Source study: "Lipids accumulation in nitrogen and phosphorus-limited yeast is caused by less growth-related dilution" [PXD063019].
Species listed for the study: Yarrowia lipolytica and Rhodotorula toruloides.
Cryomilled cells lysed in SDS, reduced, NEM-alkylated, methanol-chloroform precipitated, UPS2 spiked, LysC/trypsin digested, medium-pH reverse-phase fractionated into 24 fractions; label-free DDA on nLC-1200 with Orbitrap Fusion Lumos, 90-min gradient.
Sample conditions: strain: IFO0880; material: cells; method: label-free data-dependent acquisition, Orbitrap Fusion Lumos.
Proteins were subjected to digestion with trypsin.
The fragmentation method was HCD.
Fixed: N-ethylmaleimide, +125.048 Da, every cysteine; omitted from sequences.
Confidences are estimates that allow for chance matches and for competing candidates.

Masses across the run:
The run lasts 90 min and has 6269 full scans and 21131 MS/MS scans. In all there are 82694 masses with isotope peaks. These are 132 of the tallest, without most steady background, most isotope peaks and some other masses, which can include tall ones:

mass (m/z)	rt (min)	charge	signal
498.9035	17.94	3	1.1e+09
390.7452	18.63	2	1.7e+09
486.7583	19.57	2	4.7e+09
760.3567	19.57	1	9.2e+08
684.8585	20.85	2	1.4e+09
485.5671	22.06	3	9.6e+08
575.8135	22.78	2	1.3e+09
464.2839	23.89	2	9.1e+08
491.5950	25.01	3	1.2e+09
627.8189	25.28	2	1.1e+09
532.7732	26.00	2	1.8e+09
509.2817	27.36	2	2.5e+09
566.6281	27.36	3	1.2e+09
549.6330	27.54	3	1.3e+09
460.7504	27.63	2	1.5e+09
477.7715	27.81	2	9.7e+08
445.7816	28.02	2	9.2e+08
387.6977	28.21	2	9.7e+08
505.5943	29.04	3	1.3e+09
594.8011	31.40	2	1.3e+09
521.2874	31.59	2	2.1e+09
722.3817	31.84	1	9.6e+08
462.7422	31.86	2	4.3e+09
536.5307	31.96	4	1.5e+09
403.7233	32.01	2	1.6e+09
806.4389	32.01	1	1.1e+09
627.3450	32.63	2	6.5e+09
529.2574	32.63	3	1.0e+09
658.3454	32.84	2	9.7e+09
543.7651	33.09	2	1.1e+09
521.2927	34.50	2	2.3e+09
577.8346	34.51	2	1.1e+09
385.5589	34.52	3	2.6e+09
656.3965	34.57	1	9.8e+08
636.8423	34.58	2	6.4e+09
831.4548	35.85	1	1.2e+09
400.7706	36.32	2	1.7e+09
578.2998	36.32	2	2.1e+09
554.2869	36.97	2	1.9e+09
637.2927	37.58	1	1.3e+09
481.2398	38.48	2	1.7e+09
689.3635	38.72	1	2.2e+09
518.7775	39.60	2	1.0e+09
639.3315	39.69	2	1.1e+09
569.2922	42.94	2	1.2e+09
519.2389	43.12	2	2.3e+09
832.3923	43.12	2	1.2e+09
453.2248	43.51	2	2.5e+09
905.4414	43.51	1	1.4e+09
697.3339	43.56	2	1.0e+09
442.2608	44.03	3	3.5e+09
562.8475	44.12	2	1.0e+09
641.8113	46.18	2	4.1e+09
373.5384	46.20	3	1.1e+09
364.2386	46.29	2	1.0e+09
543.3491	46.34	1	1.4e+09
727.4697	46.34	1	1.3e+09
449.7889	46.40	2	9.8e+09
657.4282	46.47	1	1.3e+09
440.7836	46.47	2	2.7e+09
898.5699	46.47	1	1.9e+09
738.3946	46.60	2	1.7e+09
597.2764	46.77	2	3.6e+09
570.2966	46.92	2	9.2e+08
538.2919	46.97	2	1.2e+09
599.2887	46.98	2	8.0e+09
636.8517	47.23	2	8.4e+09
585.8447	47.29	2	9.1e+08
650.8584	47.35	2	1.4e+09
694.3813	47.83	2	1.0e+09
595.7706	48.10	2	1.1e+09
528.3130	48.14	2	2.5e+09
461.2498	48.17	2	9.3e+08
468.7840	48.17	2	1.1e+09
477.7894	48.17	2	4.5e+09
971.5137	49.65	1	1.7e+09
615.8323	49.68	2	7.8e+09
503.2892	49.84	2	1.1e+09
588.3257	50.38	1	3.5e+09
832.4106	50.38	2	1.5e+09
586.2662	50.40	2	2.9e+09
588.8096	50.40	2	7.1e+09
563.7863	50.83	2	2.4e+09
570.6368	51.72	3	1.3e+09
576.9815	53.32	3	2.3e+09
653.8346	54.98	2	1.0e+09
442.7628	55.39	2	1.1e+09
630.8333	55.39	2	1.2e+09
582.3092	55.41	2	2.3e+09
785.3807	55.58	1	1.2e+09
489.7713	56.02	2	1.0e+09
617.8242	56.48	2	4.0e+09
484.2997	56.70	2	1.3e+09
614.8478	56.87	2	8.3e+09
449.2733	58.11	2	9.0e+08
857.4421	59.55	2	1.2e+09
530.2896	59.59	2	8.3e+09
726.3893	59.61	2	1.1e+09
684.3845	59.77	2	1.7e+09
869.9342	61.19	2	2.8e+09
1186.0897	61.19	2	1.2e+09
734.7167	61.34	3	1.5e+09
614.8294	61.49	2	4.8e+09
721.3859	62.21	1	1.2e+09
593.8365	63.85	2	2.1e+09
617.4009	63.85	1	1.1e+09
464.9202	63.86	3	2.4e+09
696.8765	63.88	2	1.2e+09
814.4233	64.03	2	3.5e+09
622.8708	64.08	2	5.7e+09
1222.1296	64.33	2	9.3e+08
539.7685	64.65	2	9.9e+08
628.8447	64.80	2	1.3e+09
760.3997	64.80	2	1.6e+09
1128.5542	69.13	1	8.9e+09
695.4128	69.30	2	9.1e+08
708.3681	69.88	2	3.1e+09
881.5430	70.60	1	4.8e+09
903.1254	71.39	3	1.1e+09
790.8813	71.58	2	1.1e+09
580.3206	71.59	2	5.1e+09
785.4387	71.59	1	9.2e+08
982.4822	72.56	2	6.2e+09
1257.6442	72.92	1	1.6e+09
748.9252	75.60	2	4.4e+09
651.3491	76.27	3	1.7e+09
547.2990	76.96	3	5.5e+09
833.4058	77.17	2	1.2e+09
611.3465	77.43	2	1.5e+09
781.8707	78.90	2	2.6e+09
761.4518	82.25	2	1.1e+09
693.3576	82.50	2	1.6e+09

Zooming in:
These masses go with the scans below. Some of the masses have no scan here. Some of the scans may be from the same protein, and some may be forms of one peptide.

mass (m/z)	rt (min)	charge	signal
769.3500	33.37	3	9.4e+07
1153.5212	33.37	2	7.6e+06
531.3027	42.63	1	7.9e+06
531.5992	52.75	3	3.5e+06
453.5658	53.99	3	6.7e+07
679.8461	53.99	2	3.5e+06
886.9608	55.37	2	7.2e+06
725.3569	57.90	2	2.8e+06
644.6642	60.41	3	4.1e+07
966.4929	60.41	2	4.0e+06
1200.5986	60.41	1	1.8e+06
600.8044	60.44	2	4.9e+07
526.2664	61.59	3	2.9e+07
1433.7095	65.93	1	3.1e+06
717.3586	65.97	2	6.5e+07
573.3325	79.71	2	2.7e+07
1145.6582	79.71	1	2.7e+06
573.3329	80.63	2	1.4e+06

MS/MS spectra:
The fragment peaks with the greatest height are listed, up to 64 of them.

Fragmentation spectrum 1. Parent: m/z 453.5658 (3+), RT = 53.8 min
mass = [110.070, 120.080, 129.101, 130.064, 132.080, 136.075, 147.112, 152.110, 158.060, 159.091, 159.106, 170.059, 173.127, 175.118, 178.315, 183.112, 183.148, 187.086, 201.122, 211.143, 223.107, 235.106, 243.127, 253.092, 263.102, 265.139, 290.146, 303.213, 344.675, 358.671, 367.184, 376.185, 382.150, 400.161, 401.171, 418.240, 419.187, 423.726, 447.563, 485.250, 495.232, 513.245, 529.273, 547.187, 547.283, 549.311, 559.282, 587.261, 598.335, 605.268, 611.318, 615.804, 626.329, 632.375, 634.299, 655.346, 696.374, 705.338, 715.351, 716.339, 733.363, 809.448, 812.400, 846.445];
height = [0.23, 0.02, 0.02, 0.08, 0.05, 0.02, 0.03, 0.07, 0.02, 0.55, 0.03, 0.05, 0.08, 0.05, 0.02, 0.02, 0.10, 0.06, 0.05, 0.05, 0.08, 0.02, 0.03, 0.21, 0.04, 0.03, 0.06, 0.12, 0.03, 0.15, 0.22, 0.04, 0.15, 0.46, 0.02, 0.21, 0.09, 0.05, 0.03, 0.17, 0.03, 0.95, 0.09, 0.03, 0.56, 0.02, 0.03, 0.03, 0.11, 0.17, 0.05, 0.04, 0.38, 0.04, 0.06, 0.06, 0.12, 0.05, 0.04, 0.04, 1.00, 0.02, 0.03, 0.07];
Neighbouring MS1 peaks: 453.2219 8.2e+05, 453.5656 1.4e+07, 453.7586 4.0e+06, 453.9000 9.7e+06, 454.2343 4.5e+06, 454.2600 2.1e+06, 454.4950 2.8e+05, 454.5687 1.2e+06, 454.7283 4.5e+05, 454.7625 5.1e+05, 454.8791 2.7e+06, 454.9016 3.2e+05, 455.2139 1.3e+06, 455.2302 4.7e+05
Candidate peptides:
1. HDFLIWEDRK: very strong, 99%
Assignments:
110.07	imm(H)
120.08	imm(F)
129.10	y1-H2O
147.11	y1
152.11	y2²⁺
159.09	imm(W)
235.11	internal DF-CO
253.09	b2
263.10	internal DF
265.14	y4-H2O²⁺
303.21	y2
358.67	y5-NH3²⁺
367.18	y5²⁺
376.19	internal DFL
382.15	b3-H2O
400.16	b3
418.24	y3
423.73	y6²⁺
447.56	p-H2O³⁺
485.25	a4
495.23	b4-H2O
513.25	b4
529.27	y4-H2O
547.28	y4
598.34	a5
611.32	y9²⁺
626.33	b5
715.35	y5-H2O
716.34	y5-NH3
733.36	y5
812.40	b6
846.45	y6

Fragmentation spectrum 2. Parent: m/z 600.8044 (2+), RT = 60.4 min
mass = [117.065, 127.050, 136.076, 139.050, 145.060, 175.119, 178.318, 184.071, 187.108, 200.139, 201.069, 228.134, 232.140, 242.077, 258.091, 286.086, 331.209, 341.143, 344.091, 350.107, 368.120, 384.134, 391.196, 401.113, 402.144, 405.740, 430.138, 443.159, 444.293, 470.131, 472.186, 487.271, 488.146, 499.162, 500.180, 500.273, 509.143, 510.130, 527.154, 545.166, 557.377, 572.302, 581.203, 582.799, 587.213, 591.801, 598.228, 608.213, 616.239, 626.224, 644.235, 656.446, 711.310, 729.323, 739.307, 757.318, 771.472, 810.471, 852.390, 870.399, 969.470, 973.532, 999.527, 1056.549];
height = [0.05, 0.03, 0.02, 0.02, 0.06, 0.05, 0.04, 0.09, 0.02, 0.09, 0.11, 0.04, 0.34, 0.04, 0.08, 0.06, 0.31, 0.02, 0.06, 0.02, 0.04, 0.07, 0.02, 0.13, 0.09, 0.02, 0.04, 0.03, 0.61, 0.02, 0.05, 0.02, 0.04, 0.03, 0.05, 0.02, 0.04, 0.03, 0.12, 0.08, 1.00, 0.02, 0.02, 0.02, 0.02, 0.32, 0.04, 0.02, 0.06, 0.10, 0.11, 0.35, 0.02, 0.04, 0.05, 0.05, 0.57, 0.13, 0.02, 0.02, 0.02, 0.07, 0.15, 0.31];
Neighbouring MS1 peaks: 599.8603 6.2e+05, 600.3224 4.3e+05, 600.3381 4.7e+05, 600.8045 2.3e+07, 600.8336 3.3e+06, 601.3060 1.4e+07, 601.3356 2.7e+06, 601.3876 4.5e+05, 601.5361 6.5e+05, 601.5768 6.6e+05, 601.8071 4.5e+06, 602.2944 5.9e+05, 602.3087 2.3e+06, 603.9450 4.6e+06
Candidate peptides:
1. GSGCDVIIVGR: very strong, 99%
Assignments:
117.07	a2
127.05	b2-H2O
145.06	b2
175.12	y1
184.07	b3-H2O
232.14	y2
258.09	internal GC-CO
286.09	internal GC
331.21	y3
344.09	internal CD
401.11	internal GCD
402.14	a4
430.14	b4
443.16	internal CDV
444.29	y4
488.15	internal SGCD
500.18	internal GCDV
500.27	y8²⁺
527.15	b5-H2O
545.17	b5
557.38	y5
591.80	p-H2O²⁺
616.24	a6
626.22	b6-H2O
644.24	b6
656.45	y6
729.32	a7
739.31	b7-H2O
757.32	b7
771.47	y7
852.39	b8-H2O
870.40	b8
969.47	b9
999.53	y8
1056.55	y9

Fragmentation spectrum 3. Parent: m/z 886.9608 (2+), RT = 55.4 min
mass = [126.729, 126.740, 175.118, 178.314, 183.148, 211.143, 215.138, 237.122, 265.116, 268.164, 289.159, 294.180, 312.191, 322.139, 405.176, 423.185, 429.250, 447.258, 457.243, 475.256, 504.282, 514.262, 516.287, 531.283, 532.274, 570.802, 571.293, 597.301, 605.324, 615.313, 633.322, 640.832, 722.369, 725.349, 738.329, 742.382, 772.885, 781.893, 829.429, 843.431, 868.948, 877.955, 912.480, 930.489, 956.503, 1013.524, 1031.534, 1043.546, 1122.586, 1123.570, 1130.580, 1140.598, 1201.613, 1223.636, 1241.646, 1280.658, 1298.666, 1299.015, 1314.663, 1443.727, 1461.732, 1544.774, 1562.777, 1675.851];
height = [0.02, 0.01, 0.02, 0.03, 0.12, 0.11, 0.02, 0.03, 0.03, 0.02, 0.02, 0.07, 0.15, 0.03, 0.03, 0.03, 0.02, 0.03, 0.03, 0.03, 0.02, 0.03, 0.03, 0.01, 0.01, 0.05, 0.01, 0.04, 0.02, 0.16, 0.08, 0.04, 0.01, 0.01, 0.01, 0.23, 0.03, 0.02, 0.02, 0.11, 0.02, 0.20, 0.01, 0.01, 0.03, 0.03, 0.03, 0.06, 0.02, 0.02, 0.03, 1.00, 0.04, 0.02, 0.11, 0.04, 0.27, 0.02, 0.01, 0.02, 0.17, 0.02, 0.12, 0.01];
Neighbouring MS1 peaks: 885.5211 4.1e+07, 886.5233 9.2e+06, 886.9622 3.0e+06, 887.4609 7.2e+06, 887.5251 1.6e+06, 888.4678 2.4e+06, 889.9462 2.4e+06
Candidate peptides:
1. PLTYGTPSLTPEQVNR: very strong, 99%
Assignments:
175.12	y1
183.15	a2
211.14	b2
215.14	internal LT
237.12	internal TY-CO
265.12	internal TY
289.16	y2
294.18	b3-H2O
312.19	b3
322.14	internal TYG
423.19	internal TYGT
447.26	a4
457.24	b4-H2O
475.26	b4
504.28	a5
514.26	b5-H2O
516.29	y4
532.27	b5
570.80	y10²⁺
605.32	a6
615.31	b6-H2O
633.32	b6
640.83	y12-H2O²⁺
722.37	y13-H2O²⁺
725.35	y6-NH3
742.38	y6
772.89	y14-H2O²⁺
781.89	y14²⁺
829.43	y15-H2O²⁺
843.43	y7
877.96	p-H2O²⁺
912.48	b9-H2O
930.49	b9
1013.52	b10-H2O
1031.53	b10
1043.55	y9
1122.59	y10-H2O
1123.57	y10-NH3
1140.60	y10
1223.64	y11-H2O
1241.65	y11
1280.66	y12-H2O
1298.67	y12
1443.73	y13-H2O
1461.73	y13
1544.77	y14-H2O
1562.78	y14
1675.85	y15

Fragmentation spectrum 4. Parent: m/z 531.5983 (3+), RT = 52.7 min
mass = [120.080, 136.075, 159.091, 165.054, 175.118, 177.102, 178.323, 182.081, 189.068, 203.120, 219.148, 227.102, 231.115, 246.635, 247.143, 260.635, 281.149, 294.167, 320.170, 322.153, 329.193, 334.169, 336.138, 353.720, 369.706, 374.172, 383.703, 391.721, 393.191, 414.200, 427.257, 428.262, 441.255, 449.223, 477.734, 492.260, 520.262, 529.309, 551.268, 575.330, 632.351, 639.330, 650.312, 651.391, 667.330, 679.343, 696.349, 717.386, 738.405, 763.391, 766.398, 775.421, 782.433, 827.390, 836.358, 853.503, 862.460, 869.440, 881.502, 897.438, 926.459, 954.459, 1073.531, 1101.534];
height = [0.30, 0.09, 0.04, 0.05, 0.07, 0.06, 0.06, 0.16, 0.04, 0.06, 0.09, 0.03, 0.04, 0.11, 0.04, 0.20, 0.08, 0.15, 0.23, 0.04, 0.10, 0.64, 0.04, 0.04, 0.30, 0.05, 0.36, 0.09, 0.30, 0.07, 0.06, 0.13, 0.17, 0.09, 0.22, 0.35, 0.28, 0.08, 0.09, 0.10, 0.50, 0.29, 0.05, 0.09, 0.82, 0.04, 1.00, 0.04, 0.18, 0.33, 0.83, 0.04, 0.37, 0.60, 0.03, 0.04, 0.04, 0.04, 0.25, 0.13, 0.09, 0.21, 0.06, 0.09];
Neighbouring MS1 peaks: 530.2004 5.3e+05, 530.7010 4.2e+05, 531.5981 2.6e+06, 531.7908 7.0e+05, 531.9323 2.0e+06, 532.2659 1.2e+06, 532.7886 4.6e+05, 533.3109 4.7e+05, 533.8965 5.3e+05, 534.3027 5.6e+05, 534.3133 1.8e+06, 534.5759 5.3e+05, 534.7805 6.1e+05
Candidate peptides:
1. RHPEFVMGFVAM[Oxidation]R: very strong, 99%
Assignments:
120.08	imm(F)
175.12	y1
189.07	internal MG
203.12	internal VM-CO
219.15	internal FV-CO
227.10	internal PE
231.12	internal VM
246.64	y4²⁺
247.14	internal FV
260.64	b4²⁺
294.17	b2
320.17	y5²⁺
322.15	y2
329.19	y3-CH4SO
334.17	b5²⁺
336.14	internal MGF
374.17	internal PEF
383.70	b6²⁺
393.19	y3
414.20	y7²⁺
428.26	y4-CH4SO
449.22	b7²⁺
477.73	b8²⁺
492.26	y4
520.26	b4
551.27	b9²⁺
575.33	y5-CH4SO
632.35	y6-CH4SO
639.33	y5
650.31	y11²⁺
667.33	b5
696.35	y6
738.41	a6
763.39	y7-CH4SO
766.40	b6
827.39	y7
862.46	y8-CH4SO
869.44	a7
897.44	b7
926.46	y8
954.46	b8
1073.53	y9
1101.53	b9

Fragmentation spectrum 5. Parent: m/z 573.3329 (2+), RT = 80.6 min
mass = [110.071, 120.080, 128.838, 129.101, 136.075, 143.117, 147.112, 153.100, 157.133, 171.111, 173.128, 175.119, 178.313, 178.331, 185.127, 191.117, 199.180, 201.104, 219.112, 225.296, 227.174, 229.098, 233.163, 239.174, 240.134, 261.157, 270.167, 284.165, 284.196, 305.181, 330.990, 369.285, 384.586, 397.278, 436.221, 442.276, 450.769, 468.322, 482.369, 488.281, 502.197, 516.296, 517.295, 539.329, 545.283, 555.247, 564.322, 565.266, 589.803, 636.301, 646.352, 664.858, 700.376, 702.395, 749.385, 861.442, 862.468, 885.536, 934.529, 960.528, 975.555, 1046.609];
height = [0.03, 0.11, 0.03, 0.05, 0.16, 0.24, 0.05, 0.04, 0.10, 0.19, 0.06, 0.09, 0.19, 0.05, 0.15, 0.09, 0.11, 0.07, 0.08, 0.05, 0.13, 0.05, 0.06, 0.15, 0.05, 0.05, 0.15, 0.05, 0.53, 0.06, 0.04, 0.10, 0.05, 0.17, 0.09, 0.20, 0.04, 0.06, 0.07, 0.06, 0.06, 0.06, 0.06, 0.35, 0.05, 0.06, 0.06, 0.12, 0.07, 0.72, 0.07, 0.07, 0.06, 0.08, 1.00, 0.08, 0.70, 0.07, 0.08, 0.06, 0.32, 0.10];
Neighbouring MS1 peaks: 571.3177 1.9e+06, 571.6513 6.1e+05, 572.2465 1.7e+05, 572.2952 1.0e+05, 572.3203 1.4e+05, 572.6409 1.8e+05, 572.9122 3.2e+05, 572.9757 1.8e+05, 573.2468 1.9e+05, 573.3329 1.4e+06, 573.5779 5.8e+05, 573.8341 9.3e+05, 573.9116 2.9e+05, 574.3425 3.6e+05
Candidate peptides:
1. GLLLLAEMSAK: very strong, 99%
Assignments:
129.10	y1-H2O
143.12	a2
147.11	y1
153.10	b2-H2O
157.13	internal LA-CO
171.11	b2
185.13	internal LA
199.18	internal LL-CO
227.17	internal LL
284.20	b3
305.18	y3
369.29	a4
397.28	b4
436.22	y4
488.28	y9²⁺
564.32	p-H2O²⁺
565.27	y5
636.30	y6
749.39	y7
862.47	y8
975.56	y9

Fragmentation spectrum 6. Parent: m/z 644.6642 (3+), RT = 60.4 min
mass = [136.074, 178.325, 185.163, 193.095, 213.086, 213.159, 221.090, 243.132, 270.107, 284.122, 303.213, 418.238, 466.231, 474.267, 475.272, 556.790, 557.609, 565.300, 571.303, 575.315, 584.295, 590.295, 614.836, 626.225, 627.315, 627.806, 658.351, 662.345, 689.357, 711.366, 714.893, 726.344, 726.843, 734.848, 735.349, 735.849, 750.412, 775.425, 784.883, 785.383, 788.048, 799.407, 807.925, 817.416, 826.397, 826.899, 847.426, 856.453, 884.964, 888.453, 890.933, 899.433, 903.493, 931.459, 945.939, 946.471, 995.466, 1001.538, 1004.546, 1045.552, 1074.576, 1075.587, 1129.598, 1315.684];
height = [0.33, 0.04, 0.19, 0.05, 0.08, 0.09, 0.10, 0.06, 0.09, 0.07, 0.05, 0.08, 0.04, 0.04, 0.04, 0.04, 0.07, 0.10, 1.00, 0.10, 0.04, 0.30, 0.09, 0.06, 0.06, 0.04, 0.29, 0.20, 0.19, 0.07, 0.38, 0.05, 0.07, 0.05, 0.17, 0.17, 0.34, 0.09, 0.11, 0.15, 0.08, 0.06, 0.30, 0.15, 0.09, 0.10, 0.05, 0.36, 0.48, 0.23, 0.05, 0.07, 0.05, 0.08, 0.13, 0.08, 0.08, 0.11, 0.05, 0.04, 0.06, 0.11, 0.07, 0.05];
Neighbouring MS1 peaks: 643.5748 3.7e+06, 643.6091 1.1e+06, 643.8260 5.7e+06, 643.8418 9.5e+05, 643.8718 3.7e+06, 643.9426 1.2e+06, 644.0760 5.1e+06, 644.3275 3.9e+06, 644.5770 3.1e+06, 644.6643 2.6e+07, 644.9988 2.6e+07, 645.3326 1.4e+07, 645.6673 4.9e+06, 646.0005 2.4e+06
Candidate peptides:
1. YGPDALSVQLAQVGDDRK: very strong, 99%
Assignments:
136.07	imm(Y)
193.10	a2
213.09	internal PD
221.09	b2
270.11	internal GPD
284.12	internal PDA
303.21	y2
418.24	y3
556.79	y10-NH3²⁺
565.30	y10²⁺
571.30	y16³⁺
590.30	y5
614.84	y11²⁺
658.35	y12²⁺
689.36	y6
714.89	y13²⁺
750.41	y14²⁺
785.38	b8-H2O
799.41	y7-H2O
807.93	y15²⁺
817.42	y7
856.45	y16²⁺
884.96	y17²⁺
888.45	y8
931.46	b9
1001.54	y9
1129.60	y10
1315.68	y12
Another precursor seems to contribute: MRGEEASIEHLSQVTQLSTGEIR, 4+, precursor 643.58. Ions: y4 474.27, y5 575.32, y6 662.35, y8 903.49

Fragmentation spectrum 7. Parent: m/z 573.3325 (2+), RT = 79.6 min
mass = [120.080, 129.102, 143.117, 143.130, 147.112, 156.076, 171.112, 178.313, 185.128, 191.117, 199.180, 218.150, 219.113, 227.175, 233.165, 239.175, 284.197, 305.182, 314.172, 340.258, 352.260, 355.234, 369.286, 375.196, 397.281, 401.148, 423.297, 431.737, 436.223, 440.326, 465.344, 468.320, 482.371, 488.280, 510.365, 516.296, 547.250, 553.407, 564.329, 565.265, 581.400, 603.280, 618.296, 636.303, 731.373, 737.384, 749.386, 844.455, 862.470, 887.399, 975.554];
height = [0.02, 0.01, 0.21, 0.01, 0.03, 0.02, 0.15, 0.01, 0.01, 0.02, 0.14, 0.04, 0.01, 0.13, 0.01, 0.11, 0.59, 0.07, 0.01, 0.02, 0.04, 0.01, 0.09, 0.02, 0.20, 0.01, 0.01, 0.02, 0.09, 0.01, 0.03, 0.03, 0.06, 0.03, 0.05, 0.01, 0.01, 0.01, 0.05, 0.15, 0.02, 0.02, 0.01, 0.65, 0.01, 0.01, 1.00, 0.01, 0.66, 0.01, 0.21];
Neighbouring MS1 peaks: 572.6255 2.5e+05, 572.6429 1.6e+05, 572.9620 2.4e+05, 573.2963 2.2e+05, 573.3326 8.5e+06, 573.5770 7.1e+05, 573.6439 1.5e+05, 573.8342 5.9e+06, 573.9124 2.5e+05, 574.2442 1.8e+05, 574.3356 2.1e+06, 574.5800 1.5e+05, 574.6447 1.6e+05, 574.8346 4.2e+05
The same precursor as scan 5. Shared peaks include that scan's y3, y4, y5, y6, y7, y8, y9 and y9²⁺.
Candidate peptides:
1. GLLLLAEMSAK: very strong, 99%
Assignments:
129.10	y1-H2O
143.12	a2
147.11	y1
171.11	b2
185.13	internal LA
199.18	internal LL-CO
218.15	y2
227.18	internal LL
284.20	b3
305.18	y3
314.17	internal LAE
340.26	internal LLL
369.29	a4
375.20	y7²⁺
397.28	b4
431.74	y8²⁺
436.22	y4
482.37	a5
488.28	y9²⁺
510.37	b5
547.25	y5-H2O
553.41	a6
564.33	p-H2O²⁺
565.27	y5
581.40	b6
618.30	y6-H2O
636.30	y6
731.37	y7-H2O
749.39	y7
844.46	y8-H2O
862.47	y8
975.55	y9

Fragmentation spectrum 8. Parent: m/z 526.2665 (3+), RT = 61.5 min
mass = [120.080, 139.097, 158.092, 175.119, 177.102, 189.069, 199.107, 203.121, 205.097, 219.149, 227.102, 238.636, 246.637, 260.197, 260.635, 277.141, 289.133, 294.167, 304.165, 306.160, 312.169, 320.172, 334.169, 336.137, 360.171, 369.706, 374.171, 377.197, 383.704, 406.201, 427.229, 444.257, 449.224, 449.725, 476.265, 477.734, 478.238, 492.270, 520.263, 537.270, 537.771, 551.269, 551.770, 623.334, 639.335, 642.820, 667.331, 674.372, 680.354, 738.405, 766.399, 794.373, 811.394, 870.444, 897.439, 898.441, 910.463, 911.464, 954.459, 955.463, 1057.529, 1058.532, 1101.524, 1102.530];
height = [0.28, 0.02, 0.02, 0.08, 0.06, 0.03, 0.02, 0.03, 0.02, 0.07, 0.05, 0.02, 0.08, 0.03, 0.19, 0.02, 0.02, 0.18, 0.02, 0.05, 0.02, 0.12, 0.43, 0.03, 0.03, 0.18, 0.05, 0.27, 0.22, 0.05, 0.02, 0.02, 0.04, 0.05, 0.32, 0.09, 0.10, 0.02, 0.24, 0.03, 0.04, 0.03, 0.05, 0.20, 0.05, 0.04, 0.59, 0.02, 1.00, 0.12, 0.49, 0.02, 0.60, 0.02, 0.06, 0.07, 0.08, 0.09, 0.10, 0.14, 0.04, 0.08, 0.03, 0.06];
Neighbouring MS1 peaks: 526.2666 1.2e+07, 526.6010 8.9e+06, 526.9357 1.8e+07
Compared with scan 4, this peptide measures about 16.00 Da lighter. Shared peaks include that scan's b6²⁺, b7, b7²⁺, b8, b8²⁺, b9, b9²⁺ and y1. Moved by the same mass, divided by the ion's charge: scan 4's y2 to 306.16, y3 to 377.20, y4 to 476.27, y4²⁺ to 238.64, y5 to 623.33.
Candidate peptides:
1. RHPEFVMGFVAMR: very strong, 99%
Assignments:
120.08	imm(F)
158.09	y1-NH3
175.12	y1
177.10	internal GF-CO
189.07	internal MG
199.11	internal PE-CO
205.10	internal GF
227.10	internal PE
238.64	y4²⁺
260.64	b4²⁺
277.14	b2-NH3
289.13	y2-NH3
294.17	b2
304.17	internal GFV
306.16	y2
312.17	y5²⁺
334.17	b5²⁺
336.14	internal MGF
360.17	y3-NH3
374.17	internal PEF
377.20	y3
383.70	b6²⁺
406.20	y7²⁺
449.22	b7²⁺
449.73	b7²⁺ 13C
476.27	y4
477.73	b8²⁺
478.24	b8²⁺ 13C
492.27	a4
520.26	b4
551.27	b9²⁺
623.33	y5
639.34	a5
667.33	b5
680.35	y6
738.41	a6
766.40	b6
794.37	y7-NH3
811.39	y7
897.44	b7
910.46	y8
911.46	y8 13C
954.46	b8
1057.53	y9
1101.52	b9

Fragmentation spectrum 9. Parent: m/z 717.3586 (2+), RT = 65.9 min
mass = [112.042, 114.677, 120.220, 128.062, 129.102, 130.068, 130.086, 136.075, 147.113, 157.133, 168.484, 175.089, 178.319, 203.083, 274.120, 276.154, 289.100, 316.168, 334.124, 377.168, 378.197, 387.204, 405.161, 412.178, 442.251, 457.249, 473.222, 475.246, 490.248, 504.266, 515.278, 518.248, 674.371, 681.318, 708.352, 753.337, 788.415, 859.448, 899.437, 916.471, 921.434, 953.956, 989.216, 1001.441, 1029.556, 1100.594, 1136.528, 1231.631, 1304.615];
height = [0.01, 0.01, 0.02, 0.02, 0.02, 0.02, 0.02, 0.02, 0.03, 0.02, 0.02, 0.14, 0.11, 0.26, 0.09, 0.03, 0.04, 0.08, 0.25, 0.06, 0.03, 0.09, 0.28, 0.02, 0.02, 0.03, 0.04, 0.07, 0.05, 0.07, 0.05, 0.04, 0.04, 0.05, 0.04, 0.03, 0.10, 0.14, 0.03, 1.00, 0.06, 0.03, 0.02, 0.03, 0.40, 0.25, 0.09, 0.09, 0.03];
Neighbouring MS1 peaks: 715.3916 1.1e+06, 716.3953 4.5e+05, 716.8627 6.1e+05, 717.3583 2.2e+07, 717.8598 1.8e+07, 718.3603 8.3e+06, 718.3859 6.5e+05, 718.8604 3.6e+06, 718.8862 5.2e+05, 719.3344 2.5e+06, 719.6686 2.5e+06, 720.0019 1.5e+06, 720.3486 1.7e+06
Candidate peptides:
1. MAMAIGANGIDLEK: very strong, 99%
Assignments:
129.10	y1-H2O
130.09	y1-NH3
147.11	y1
175.09	a2
203.08	b2
274.12	internal AMA
276.15	y2
316.17	internal MAI
334.12	b3
377.17	a4
387.20	internal AMAI
405.16	b4
490.25	a5
504.27	y4
515.28	y10²⁺
518.25	b5
674.37	y6
708.35	p-H2O²⁺
788.42	y7
859.45	y8
899.44	y9-NH3
916.47	y9
1029.56	y10
1100.59	y11
1231.63	y12

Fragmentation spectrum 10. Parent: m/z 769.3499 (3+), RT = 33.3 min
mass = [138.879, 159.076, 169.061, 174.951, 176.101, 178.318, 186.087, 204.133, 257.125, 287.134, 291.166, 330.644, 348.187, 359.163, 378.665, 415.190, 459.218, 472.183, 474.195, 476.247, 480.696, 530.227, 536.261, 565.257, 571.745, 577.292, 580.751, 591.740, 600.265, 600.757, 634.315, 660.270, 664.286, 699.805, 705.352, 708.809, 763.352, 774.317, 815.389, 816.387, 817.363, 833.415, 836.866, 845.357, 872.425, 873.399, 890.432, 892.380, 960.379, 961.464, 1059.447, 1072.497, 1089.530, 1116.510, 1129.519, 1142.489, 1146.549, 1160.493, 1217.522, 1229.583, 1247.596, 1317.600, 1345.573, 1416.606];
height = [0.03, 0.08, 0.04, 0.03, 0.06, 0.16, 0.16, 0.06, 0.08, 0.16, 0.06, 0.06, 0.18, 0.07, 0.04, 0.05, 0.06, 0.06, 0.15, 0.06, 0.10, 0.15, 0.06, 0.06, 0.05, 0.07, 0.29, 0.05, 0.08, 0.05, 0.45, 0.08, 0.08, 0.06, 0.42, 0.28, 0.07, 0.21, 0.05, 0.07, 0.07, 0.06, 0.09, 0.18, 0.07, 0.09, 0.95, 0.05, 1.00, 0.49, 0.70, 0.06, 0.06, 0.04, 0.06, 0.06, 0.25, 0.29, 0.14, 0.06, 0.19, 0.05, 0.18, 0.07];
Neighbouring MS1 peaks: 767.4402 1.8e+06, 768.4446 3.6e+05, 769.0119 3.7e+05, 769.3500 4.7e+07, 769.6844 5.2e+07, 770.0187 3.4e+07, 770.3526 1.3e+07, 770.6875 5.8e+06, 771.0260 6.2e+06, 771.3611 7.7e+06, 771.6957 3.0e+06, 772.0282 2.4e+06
Candidate peptides:
1. RSDDWNADVTGQAGQAGTQGSGK: very strong, 99%
Assignments:
159.08	internal TG
186.09	internal NA
204.13	y2
257.13	internal GQA
287.13	internal TGQ
291.17	y3
330.64	b5²⁺
348.19	y4
359.16	b3
459.22	y5-NH3
472.18	b8-NH3²⁺
474.20	b4
476.25	y5
480.70	b8²⁺
530.23	b9²⁺
536.26	y12-H2O²⁺
565.26	y13-NH3²⁺
571.75	b10-H2O²⁺
577.29	y6
580.75	b10²⁺
600.27	b11-H2O²⁺
600.76	b11-NH3²⁺
634.32	y7
660.27	b5
664.29	b12-H2O²⁺
699.81	b13-H2O²⁺
705.35	y8
708.81	b13²⁺
763.35	p-H2O³⁺
774.32	b6
815.39	y9-H2O
816.39	y9-NH3
817.36	a7
833.42	y9
836.87	b16²⁺
845.36	b7
872.43	y10-H2O
873.40	y10-NH3
890.43	y10
960.38	b8
961.46	y11
1059.45	b9
1072.50	y12-NH3
1089.53	y12
1129.52	y13-NH3
1142.49	b10-H2O
1146.55	y13
1160.49	b10
1217.52	b11
1229.58	y14-H2O
1247.60	y14
1345.57	b12
1416.61	b13

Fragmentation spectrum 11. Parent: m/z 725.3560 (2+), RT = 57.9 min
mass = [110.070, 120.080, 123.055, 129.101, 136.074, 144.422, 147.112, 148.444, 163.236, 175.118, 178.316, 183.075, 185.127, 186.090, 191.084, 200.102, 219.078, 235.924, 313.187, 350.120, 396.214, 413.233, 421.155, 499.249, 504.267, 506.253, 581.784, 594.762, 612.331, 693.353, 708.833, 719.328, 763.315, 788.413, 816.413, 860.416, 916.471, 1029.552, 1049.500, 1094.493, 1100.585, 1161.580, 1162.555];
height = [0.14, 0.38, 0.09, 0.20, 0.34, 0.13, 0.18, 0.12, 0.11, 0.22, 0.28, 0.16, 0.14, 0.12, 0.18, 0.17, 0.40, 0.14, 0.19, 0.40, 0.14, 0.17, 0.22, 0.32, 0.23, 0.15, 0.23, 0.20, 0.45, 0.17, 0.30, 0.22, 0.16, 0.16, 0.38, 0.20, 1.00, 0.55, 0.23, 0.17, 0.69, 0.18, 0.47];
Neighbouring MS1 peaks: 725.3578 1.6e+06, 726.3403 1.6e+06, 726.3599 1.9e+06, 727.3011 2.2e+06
Against scan 9, this peptide measures about 15.99 Da heavier. The peaks in common include that scan's y1, y4, y7, y9, y10 and y11. Shifted by that mass: that scan's b2 to 219.08, b3 to 350.12, b4 to 421.16.
Candidate peptides:
1. M[Oxidation]AMAIGANGIDLEK: strong, 95%
Assignments:
129.10	y1-H2O
147.11	y1
191.08	a2
219.08	b2
313.19	internal AIGA
350.12	b3
421.16	b4
504.27	y4
693.35	p-CH4SO²⁺
788.41	y7
916.47	y9
1029.55	y10
1100.59	y11

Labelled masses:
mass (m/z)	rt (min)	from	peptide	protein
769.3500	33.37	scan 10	RSDDWNADVTGQAGQAGTQGSGK	Dolichyl-phosphate-mannose--protein mannosyltransferase (A0A2T0AFD7)
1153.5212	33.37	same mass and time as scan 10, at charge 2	RSDDWNADVTGQAGQAGTQGSGK	Dolichyl-phosphate-mannose--protein mannosyltransferase (A0A2T0AFD7)
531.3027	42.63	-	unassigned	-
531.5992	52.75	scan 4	RHPEFVMGFVAM[Oxidation]R	Orotidine 5'-phosphate decarboxylase (A0A0K3C9F3)
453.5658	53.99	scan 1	HDFLIWEDRK	Orotidine 5'-phosphate decarboxylase (A0A0K3C9F3)
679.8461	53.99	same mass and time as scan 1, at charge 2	HDFLIWEDRK	Orotidine 5'-phosphate decarboxylase (A0A0K3C9F3)
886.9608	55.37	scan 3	PLTYGTPSLTPEQVNR	Dolichyl-phosphate-mannose--protein mannosyltransferase (A0A2T0AFD7)
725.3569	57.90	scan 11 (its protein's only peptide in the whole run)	M[Oxidation]AMAIGANGIDLEK	fumarate reductase (NADH) (A0A061B9B8) (rests on one peptide)
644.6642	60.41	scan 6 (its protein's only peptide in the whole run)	YGPDALSVQLAQVGDDRK	VWFA domain-containing protein (A0A2S9ZZD5) (rests on one peptide)
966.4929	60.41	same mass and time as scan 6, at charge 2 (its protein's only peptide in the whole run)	YGPDALSVQLAQVGDDRK	VWFA domain-containing protein (A0A2S9ZZD5) (rests on one peptide)
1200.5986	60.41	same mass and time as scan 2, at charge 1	GSGCDVIIVGR	Orotidine 5'-phosphate decarboxylase (A0A0K3C9F3)
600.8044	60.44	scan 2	GSGCDVIIVGR	Orotidine 5'-phosphate decarboxylase (A0A0K3C9F3)
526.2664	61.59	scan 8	RHPEFVMGFVAMR	Orotidine 5'-phosphate decarboxylase (A0A0K3C9F3)
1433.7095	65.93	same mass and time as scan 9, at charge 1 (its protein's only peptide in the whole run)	MAMAIGANGIDLEK	fumarate reductase (NADH) (A0A061B9B8) (rests on one peptide)
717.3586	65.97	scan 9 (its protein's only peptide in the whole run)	MAMAIGANGIDLEK	fumarate reductase (NADH) (A0A061B9B8) (rests on one peptide)
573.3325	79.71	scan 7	GLLLLAEMSAK	Orotidine 5'-phosphate decarboxylase (A0A0K3C9F3)
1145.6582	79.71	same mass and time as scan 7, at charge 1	GLLLLAEMSAK	Orotidine 5'-phosphate decarboxylase (A0A0K3C9F3)
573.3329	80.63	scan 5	GLLLLAEMSAK	Orotidine 5'-phosphate decarboxylase (A0A0K3C9F3)

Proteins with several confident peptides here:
- Scans 1, 2, 4, 5, 7 and 8: 4 peptides of Orotidine 5'-phosphate decarboxylase (FGENESH: predicted gene_2.190, A0A0K3C9F3). These scans cover residues 86-95, 145-155, 173-185 and 234-244 of its 279 residues.
- Scans 3 and 10: 2 peptides of Dolichyl-phosphate-mannose--protein mannosyltransferase (AAT19DRAFT_12121, A0A2T0AFD7). These scans cover residues 48-70 and 780-795 of its 808 residues.